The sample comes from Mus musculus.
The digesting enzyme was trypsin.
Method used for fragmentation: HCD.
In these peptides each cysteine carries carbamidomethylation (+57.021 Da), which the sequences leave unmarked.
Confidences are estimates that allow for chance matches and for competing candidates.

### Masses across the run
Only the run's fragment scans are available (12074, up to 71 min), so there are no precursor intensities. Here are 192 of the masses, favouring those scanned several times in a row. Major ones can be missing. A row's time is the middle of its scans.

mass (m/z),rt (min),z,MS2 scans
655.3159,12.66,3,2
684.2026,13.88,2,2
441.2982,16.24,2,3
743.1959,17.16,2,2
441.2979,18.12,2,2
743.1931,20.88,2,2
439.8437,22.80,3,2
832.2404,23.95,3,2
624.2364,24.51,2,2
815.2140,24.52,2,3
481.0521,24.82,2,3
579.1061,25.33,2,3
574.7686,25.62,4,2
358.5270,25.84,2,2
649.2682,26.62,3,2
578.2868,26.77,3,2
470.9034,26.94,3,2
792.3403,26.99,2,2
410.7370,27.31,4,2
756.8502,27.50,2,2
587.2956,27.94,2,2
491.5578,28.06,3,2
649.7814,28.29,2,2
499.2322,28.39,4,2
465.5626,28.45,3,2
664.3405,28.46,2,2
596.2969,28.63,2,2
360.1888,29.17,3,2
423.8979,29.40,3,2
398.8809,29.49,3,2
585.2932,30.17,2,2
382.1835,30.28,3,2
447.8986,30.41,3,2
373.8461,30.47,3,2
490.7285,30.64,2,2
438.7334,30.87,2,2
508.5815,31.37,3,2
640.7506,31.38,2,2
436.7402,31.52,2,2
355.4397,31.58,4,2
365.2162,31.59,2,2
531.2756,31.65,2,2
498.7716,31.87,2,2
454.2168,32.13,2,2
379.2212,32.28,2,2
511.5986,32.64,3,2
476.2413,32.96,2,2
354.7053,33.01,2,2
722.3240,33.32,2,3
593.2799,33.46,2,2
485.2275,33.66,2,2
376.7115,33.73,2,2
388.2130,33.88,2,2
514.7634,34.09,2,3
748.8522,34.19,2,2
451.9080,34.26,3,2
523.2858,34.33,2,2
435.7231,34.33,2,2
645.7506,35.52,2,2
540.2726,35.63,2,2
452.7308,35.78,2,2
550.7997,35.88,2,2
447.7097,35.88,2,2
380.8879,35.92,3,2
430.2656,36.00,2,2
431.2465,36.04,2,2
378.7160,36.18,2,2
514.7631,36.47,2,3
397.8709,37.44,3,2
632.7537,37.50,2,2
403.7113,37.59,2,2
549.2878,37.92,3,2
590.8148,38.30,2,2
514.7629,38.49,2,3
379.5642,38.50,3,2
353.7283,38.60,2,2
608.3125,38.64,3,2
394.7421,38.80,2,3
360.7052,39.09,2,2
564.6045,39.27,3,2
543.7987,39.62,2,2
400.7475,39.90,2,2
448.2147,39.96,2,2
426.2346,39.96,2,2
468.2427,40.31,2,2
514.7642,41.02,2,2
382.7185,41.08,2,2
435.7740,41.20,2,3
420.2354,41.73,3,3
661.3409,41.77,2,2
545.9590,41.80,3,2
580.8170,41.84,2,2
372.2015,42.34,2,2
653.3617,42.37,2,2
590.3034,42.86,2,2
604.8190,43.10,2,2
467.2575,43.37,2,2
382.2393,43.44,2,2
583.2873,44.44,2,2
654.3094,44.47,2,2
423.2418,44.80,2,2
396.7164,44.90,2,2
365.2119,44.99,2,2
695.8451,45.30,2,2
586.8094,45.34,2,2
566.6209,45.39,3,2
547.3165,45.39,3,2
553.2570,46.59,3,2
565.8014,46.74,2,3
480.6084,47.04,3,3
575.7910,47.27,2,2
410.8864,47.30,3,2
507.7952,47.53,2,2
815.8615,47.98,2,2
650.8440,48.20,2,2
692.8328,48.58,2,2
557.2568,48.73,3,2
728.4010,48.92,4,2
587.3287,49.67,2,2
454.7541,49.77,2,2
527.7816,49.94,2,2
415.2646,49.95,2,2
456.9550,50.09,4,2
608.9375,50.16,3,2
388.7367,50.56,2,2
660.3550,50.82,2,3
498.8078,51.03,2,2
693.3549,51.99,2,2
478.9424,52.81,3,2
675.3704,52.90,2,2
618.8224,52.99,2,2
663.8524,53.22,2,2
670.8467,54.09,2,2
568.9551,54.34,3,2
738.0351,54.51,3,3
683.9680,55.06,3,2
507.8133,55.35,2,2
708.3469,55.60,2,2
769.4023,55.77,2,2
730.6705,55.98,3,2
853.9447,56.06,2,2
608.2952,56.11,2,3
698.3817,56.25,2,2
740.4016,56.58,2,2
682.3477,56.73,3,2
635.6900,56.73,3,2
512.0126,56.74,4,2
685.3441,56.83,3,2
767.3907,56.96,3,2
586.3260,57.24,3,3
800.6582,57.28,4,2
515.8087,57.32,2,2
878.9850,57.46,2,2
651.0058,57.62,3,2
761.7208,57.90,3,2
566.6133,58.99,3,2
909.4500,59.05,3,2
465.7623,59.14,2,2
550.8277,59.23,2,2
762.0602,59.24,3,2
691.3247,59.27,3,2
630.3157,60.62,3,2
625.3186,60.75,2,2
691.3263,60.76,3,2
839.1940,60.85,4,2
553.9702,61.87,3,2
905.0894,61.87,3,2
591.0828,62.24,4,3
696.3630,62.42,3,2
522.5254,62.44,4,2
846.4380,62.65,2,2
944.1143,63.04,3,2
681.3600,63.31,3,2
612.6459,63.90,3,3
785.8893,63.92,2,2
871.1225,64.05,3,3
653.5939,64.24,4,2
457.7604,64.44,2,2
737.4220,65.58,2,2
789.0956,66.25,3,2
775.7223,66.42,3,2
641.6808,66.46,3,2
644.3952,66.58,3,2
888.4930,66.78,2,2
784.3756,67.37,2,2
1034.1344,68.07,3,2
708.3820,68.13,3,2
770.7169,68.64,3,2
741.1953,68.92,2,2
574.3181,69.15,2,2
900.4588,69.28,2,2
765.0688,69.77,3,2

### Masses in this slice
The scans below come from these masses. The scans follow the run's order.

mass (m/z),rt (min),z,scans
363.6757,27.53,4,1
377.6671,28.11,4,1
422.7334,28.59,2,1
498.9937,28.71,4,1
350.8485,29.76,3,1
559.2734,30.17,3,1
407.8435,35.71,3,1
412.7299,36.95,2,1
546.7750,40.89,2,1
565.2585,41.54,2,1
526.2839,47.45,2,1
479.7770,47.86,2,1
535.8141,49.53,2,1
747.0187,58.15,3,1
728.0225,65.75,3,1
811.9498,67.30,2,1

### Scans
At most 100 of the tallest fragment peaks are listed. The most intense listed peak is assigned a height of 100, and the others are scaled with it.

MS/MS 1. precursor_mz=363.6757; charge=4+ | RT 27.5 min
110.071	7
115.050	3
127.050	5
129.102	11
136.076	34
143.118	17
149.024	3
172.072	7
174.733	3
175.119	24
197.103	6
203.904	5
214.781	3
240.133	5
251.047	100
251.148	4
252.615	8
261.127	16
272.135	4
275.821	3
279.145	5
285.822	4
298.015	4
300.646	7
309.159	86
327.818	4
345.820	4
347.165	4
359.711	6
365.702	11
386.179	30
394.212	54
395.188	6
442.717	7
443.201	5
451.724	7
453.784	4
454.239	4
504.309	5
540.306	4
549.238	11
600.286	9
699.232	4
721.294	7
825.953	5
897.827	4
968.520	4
Fragment matches: none
Match: not identified

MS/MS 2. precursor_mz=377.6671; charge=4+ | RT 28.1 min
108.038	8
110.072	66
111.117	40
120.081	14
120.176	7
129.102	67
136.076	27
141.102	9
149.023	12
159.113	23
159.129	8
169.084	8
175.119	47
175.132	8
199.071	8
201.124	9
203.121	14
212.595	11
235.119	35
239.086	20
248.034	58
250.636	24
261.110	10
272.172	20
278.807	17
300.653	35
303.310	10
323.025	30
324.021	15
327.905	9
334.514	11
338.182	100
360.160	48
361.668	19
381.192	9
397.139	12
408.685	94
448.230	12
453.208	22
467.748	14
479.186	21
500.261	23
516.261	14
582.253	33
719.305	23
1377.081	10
Fragment matches: H immonium (110.07); Y immonium (136.08); y1 (175.12); b2-64 (199.07); internal PH (235.12); y2 (338.18); y5^2 (360.16); prec-64^4 (361.67); y6^2 (408.69); y3 (453.21); internal PHED (479.19); y4 (582.25); y5 (719.31)
Match: M[+15.9949]DDKSVPHEDYR [0.99]

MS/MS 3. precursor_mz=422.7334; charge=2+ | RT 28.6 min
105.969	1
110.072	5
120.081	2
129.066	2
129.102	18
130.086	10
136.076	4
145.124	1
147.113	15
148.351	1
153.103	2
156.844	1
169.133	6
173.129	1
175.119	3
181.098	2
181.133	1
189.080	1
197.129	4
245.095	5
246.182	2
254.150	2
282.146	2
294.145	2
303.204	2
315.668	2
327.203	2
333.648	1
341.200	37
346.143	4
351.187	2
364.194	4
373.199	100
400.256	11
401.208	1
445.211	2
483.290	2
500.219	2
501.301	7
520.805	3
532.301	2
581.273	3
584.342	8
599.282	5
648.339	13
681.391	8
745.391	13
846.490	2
Fragment matches: y1-18 (129.10); y1-17 (130.09); y1 (147.11); a2 (169.13); b2 (197.13); internal PM[+15.9949] (245.10); y2 (246.18); internal PGV (254.15); y3 (303.20); y6-18^2 (315.67); y7-64^2 (341.20); internal PM[+15.9949]T (346.14); y7-18^2 (364.19); y7^2 (373.20); y4 (400.26); b4 (445.21); y5-18 (483.29); internal PM[+15.9949]TPG (500.22); y5 (501.30); b6-18 (581.27); y6-64 (584.34); b6 (599.28); y6 (648.34); y7-64 (681.39); y7 (745.39)
Match: VPM[+15.9949]TPGVK [0.99]

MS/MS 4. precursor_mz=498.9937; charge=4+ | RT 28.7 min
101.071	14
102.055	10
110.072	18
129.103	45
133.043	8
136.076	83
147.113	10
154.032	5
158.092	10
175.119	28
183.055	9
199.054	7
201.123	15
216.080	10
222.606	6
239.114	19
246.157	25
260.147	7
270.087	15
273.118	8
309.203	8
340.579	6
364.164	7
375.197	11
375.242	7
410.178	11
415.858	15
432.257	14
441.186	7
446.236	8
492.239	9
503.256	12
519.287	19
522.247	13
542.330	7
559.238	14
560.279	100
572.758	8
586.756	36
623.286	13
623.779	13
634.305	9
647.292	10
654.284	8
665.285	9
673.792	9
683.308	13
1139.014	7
Fragment matches: E immonium (102.06); H immonium (110.07); y1-17 (158.09); y1 (175.12); y5^2 (260.15); y3 (375.24); b10^3 (415.86); y4 (432.26); y5 (519.29); b8^2 (522.25); b10^2 (623.29); y6 (634.31)
Match: KHEEEHRPSDLDSGSIR selected as M+1 [0.90]

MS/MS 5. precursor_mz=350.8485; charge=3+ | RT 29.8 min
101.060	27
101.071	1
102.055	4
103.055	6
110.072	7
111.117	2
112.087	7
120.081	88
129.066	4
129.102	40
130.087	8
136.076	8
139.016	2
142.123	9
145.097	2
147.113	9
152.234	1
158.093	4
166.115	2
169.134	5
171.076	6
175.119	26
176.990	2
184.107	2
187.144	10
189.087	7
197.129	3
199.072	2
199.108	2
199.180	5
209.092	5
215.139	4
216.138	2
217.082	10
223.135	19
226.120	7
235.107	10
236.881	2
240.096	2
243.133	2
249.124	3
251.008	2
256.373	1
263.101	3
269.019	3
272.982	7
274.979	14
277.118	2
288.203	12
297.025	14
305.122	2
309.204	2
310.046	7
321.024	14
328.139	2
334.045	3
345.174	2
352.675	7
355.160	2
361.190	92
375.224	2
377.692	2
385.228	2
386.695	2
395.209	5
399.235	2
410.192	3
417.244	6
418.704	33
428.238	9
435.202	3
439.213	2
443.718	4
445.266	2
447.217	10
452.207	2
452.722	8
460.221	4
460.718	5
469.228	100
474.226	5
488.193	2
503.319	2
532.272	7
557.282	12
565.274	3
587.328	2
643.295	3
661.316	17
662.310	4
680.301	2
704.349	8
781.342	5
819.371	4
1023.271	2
Fragment matches: E immonium (102.06); R-17 immonium (112.09); F immonium (120.08); y1-17 (158.09); y2^2 (166.12); y1 (175.12); a2 (187.14); internal TD-28 (189.09); b2-18 (197.13); internal TD-18 (199.07); b2 (215.14); internal TD (217.08); y3^2 (223.14); internal DF-28 (235.11); internal FE-28 (249.12); internal DF (263.10); internal FE (277.12); prec-17^3 (345.17); y5-17^2 (352.68); y5^2 (361.19); y6-17^2 (410.19); y6^2 (418.70); y3-17 (428.24); y3 (445.27); y7-18^2 (460.22); y7-17^2 (460.72); y7^2 (469.23); y4-17 (557.28); y5-17 (704.35); y6-17 (819.37)
Match: ITDFENRR [0.99]

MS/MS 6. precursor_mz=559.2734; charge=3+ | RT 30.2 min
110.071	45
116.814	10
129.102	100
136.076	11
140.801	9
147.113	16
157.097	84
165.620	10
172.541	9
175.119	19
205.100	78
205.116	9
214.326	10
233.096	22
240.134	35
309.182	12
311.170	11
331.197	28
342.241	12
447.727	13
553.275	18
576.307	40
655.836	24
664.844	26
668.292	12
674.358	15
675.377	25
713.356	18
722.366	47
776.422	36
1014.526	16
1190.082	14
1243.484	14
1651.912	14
Fragment matches: H immonium (110.07); y1 (175.12); a2 (205.10); b2 (233.10); prec-18^3 (553.28); y5 (576.31); y12-18^2 (655.84); y12^2 (664.84); y6 (675.38); y13-18^2 (713.36); y13^2 (722.37); y7 (776.42); y9 (1014.53)
Match: TMDGKETHTVNSLSR [0.99]

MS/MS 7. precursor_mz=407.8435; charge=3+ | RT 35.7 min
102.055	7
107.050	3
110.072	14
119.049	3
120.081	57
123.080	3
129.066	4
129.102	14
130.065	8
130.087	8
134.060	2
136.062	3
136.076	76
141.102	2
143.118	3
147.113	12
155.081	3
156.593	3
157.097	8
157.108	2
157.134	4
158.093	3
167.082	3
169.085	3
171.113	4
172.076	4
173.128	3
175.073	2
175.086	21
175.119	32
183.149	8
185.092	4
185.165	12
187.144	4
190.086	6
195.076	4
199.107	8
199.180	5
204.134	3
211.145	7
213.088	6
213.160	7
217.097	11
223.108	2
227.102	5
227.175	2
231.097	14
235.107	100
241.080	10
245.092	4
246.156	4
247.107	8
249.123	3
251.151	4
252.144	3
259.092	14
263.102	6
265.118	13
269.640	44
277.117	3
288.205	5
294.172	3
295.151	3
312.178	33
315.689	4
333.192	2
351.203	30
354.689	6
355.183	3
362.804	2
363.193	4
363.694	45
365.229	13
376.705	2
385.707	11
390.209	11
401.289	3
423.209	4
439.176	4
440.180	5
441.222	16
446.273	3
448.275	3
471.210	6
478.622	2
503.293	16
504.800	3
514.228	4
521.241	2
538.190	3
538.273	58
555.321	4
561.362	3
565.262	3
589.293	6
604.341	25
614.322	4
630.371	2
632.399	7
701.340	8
Fragment matches: E immonium (102.06); H immonium (110.07); F immonium (120.08); Y immonium (136.08); y2^2 (156.59); y1-18 (157.11); y1-17 (158.09); y1 (175.12); internal PE-28 (199.11); internal PE (227.10); internal EE-28 (231.10); a2 (235.11); internal EE-18 (241.08); b2-18 (245.09); internal FE-28 (249.12); internal EE (259.09); b2 (263.10); y4^2 (269.64); internal FE (277.12); y2-17 (295.15); y2 (312.18); y3-18 (423.21); y3 (441.22); y7-18^2 (471.21); y4-17 (521.24); y4 (538.27); y5 (701.34)
Match: DFEEYPEHR [0.99]

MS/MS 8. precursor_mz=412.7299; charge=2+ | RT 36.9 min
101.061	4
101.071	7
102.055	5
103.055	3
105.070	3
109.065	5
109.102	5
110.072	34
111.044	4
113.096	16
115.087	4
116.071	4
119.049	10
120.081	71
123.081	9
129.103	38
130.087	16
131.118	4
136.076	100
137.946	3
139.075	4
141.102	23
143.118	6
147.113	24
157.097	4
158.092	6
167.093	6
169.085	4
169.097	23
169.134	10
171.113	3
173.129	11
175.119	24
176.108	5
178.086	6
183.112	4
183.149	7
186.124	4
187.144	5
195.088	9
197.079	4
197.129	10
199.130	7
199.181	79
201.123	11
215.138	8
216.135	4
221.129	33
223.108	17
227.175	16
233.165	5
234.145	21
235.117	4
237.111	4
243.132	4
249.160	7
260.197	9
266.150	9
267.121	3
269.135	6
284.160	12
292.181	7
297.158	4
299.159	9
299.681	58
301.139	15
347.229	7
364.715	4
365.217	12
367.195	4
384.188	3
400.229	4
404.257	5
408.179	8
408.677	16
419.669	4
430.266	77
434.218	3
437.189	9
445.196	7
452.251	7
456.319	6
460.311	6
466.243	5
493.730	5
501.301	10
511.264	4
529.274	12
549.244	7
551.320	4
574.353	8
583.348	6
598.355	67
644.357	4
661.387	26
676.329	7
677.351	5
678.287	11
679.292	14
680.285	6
Fragment matches: y1-18 (129.10); y1-17 (130.09); Y immonium (136.08); y1 (147.11); a2 (223.11); y2 (260.20); y3 (347.23); y4 (460.31); y5 (574.35); y6-17 (644.36); y6 (661.39)
Match: YSNLSLK [0.99]

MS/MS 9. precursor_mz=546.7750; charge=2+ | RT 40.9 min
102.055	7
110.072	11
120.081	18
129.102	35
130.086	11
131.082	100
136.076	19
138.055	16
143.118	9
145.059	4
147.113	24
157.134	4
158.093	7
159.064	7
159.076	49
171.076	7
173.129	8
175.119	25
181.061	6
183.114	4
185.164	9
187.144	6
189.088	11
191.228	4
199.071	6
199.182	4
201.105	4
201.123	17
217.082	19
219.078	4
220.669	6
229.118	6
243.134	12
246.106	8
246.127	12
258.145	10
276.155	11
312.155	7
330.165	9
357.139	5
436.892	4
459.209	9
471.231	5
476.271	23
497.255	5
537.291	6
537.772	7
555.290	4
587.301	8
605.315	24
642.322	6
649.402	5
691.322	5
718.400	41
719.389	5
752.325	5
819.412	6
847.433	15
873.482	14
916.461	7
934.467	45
Fragment matches: E immonium (102.06); y1-18 (129.10); y1-17 (130.09); a2 (131.08); y1 (147.11); b2 (159.08); internal SL-28 (173.13); internal SL-18 (183.11); internal SE-28 (189.09); internal SE-18 (199.07); internal SL (201.12); internal SE (217.08); internal EL (243.13); b3 (246.11); y2-18 (258.15); y2 (276.16); internal SEL-18 (312.16); internal SEL (330.17); b4-18 (357.14); internal SELE (459.21); y4 (476.27); prec-18^2 (537.77); y5-18 (587.30); y5 (605.32); y6 (718.40); y7 (847.43); y8-18 (916.46); y8 (934.47)
Match: SASELESLEK [0.99]

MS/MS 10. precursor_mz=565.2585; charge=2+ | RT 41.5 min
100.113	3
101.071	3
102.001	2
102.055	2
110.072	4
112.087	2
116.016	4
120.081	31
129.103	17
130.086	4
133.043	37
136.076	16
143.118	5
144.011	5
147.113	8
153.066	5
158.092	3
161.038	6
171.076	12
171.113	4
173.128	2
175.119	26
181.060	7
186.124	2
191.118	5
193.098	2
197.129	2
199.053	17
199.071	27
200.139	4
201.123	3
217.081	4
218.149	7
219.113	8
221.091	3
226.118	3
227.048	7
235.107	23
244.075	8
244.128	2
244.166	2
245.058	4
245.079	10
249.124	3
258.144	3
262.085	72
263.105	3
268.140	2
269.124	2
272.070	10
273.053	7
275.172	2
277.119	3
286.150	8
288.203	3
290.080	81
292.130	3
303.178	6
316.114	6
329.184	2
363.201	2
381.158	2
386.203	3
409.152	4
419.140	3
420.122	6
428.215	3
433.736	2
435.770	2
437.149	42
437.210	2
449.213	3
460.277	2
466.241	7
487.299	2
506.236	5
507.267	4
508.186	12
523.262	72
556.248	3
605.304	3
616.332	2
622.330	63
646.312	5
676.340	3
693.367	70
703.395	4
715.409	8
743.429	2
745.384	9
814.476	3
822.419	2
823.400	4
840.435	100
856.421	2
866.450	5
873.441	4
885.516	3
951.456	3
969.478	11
Fragment matches: Q immonium (101.07); E immonium (102.06); R-17 immonium (112.09); F immonium (120.08); a1 (133.04); Y immonium (136.08); internal AV-28 (143.12); y1-17 (158.09); internal AV (171.11); y1 (175.12); internal FA-28 (191.12); internal GY-28 (193.10); internal FA (219.11); internal GY (221.09); internal EF-28 (249.12); a2 (262.09); b2-18 (272.07); internal EF (277.12); y2-17 (286.15); b2 (290.08); internal YQ (292.13); y2 (303.18); a3 (409.15); b3-18 (419.14); b3 (437.15); y3-17 (449.21); y3 (466.24); y4-17 (506.24); b4 (508.19); y4 (523.26); prec-18^2 (556.25); y5-17 (605.30); y5 (622.33); y6-17 (676.34); y6 (693.37); y7 (840.44); y8 (969.48)
Match: CEFAVGYQR [0.99]

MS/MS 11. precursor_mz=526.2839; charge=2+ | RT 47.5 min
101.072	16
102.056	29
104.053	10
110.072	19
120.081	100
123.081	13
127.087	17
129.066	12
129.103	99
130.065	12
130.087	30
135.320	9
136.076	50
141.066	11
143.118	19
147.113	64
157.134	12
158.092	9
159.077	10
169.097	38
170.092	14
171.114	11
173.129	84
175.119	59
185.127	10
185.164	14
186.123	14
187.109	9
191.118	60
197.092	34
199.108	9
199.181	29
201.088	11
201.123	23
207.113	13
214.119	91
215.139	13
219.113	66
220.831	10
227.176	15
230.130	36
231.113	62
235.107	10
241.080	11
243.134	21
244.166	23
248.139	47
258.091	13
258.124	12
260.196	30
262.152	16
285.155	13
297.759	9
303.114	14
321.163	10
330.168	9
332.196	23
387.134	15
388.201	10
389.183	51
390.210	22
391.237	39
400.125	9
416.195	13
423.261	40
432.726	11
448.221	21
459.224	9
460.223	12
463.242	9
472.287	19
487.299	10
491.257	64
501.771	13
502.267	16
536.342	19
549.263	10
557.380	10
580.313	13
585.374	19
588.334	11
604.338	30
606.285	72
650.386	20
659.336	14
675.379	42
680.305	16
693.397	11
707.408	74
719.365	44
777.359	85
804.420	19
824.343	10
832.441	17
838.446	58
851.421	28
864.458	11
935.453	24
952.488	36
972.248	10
Fragment matches: M immonium (104.05); y1-18 (129.10); y1-17 (130.09); Y immonium (136.08); y1 (147.11); a2 (186.12); b2-17 (197.09); b2 (214.12); y2 (260.20); internal GNI (285.16); internal NMG (303.11); internal MGNI (416.20); y3 (423.26); internal GNIY (448.22); y4 (536.34); y5 (650.39); y6 (707.41); y7 (838.45); y8-17 (935.45); y8 (952.49)
Match: VNMGNIYLK [0.99]

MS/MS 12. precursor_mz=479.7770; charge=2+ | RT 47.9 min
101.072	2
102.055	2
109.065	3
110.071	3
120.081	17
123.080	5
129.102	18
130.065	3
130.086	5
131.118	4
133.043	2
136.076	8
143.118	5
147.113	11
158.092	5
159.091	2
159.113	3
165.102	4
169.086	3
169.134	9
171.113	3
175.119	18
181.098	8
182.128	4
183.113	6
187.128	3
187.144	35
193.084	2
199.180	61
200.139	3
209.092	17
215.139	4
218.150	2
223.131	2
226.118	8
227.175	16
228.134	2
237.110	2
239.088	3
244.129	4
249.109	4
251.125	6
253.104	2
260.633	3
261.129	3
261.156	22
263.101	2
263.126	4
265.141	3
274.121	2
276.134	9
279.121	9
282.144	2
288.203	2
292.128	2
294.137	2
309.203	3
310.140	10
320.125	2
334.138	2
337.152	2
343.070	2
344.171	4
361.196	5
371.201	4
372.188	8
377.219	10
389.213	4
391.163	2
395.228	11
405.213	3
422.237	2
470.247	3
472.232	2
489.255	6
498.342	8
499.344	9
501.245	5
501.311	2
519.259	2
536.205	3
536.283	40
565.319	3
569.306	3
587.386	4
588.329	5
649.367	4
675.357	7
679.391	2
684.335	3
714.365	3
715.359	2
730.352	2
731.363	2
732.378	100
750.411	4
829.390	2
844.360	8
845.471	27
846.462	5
Fragment matches: Q immonium (101.07); y1-17 (158.09); W immonium (159.09); y1 (175.12); a2 (199.18); internal GSV-18 (226.12); b2 (227.18); internal GSV (244.13); y2-17 (344.17); y2 (361.20); internal GSVQ (372.19); y3-17 (472.23); y3 (489.26); internal SVQW (501.25); y4 (588.33); y5 (675.36); y6-18 (714.37); y6-17 (715.36); y6 (732.38); y7 (845.47)
Match: ILGSVQWR [0.99]

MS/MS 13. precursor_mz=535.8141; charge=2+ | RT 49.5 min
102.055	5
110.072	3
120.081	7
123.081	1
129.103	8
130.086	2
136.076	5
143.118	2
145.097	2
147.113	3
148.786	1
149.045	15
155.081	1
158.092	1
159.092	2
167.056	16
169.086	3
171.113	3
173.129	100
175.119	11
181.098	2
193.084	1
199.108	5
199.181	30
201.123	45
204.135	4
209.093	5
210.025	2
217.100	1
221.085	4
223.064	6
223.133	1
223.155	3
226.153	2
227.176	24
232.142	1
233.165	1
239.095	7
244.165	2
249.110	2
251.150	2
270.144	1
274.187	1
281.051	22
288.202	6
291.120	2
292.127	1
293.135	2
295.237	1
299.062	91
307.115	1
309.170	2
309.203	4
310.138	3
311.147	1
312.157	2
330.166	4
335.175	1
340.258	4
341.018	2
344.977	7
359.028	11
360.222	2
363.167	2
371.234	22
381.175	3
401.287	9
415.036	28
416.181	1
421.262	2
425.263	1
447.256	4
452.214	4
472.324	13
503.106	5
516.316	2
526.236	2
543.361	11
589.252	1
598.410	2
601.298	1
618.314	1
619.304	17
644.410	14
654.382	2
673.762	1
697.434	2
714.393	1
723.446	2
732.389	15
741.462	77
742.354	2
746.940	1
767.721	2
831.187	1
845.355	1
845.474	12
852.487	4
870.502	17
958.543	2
Fragment matches: E immonium (102.06); y1-17 (158.09); internal PT-28 (171.11); a2 (173.13); y1 (175.12); internal PT-18 (181.10); internal PT (199.11); internal LL-28 (199.18); b2 (201.12); internal LL (227.18); internal PTA (270.14); y2 (288.20); b3-18 (312.16); b3 (330.17); y7^2 (371.23); y3 (401.29); y4 (472.32); y5 (543.36); y6 (644.41); y7-18 (723.45); y7 (741.46); y8-18 (852.49); y8 (870.50)
Match: SLEPTAALLR [0.99]

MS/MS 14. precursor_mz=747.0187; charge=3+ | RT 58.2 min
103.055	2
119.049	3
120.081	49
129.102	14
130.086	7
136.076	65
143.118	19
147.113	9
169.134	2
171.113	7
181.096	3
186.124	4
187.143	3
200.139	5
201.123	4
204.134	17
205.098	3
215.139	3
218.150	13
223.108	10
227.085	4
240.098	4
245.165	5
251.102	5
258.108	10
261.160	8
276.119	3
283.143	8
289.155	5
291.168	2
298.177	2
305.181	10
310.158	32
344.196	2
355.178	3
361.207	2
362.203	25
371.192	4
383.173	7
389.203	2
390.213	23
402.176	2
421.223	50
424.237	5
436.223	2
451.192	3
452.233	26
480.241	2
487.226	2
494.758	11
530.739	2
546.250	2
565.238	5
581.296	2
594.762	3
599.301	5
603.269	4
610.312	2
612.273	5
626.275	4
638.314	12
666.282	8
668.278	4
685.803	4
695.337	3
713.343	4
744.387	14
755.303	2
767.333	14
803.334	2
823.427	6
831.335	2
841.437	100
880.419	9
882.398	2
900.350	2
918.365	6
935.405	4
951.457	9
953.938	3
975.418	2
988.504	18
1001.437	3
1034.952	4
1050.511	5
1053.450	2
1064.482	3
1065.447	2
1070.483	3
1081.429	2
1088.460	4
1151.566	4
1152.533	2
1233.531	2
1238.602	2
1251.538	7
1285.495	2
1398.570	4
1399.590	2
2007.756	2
Fragment matches: y1-18 (129.10); y1-17 (130.09); Y immonium (136.08); y1 (147.11); y2-18 (186.12); y2 (204.13); b3-18 (258.11); b3 (276.12); y3 (291.17); a4 (361.21); b4-18 (371.19); b4 (389.20); y4 (451.19); y5 (565.24); y6 (666.28); y7 (767.33); y8 (880.42); y9 (951.46); y10 (1050.51)
Match: SSTIYGTESYVVALTTNCSGK selected as M+1 [0.90]

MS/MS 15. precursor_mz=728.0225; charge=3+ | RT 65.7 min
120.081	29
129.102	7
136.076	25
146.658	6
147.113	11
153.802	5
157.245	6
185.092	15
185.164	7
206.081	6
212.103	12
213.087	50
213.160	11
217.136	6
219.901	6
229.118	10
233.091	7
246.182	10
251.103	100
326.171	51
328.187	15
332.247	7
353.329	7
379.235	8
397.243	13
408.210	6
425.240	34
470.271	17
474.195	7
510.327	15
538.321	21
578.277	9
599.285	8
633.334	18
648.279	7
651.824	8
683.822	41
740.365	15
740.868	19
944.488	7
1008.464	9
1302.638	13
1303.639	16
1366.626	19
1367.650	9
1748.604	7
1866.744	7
Fragment matches: F immonium (120.08); y1-18 (129.10); Y immonium (136.08); y1 (147.11); internal PD-28 (185.09); internal LV-28 (185.16); internal PN (212.10); internal PD (213.09); internal LV (213.16); internal DL (229.12); y2 (246.18); a2 (251.10); internal PDL (326.17); internal DLV (328.19); internal PDLV (425.24); y4 (470.27); internal PNFD (474.20); internal PDLVL (538.32); y9^2 (578.28); y5 (633.33); y11-64^2 (651.82); y11^2 (683.82); y12^2 (740.37); y12^2 iso1 (740.87); y8 (1008.46); y11-64 (1302.64); y11-64 iso1 (1303.64); y11 (1366.63)
Match: DYPDLVLPNFDM[+15.9949]LYSHVK [0.90]

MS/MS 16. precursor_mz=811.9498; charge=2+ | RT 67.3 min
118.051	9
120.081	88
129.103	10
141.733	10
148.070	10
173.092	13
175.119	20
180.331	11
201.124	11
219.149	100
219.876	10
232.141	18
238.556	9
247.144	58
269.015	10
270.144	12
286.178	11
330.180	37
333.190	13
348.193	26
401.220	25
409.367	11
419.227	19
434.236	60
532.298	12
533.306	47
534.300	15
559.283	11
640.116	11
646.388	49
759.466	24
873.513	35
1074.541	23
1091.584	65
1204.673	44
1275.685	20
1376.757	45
Fragment matches: F immonium (120.08); internal TA (173.09); y1 (175.12); internal VT (201.12); a2 (219.15); y2 (232.14); b2 (247.14); internal TAI (286.18); b3-18 (330.18); y3 (333.19); b3 (348.19); b4-18 (401.22); b4 (419.23); y4 (434.24); y5 (533.31); y6 (646.39); y7 (759.47); y8 (873.51); y9-17 (1074.54); y9 (1091.58); y10 (1204.67); y11 (1275.69); y12 (1376.76)
Match: FVTAIW[+31.9898]NLLVTTGR [0.90]

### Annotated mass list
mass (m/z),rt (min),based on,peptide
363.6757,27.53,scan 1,unassigned
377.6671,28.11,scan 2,M[+15.9949]DDKSVPHEDYR
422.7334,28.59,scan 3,VPM[+15.9949]TPGVK
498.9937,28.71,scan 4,KHEEEHRPSDLDSGSIR selected as M+1
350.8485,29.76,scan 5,ITDFENRR
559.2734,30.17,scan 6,TMDGKETHTVNSLSR
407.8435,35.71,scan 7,DFEEYPEHR
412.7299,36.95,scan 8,YSNLSLK
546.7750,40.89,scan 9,SASELESLEK
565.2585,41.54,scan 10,CEFAVGYQR
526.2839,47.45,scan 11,VNMGNIYLK
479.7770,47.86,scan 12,ILGSVQWR
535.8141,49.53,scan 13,SLEPTAALLR
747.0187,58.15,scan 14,SSTIYGTESYVVALTTNCSGK selected as M+1
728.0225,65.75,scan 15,DYPDLVLPNFDM[+15.9949]LYSHVK
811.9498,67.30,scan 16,FVTAIW[+31.9898]NLLVTTGR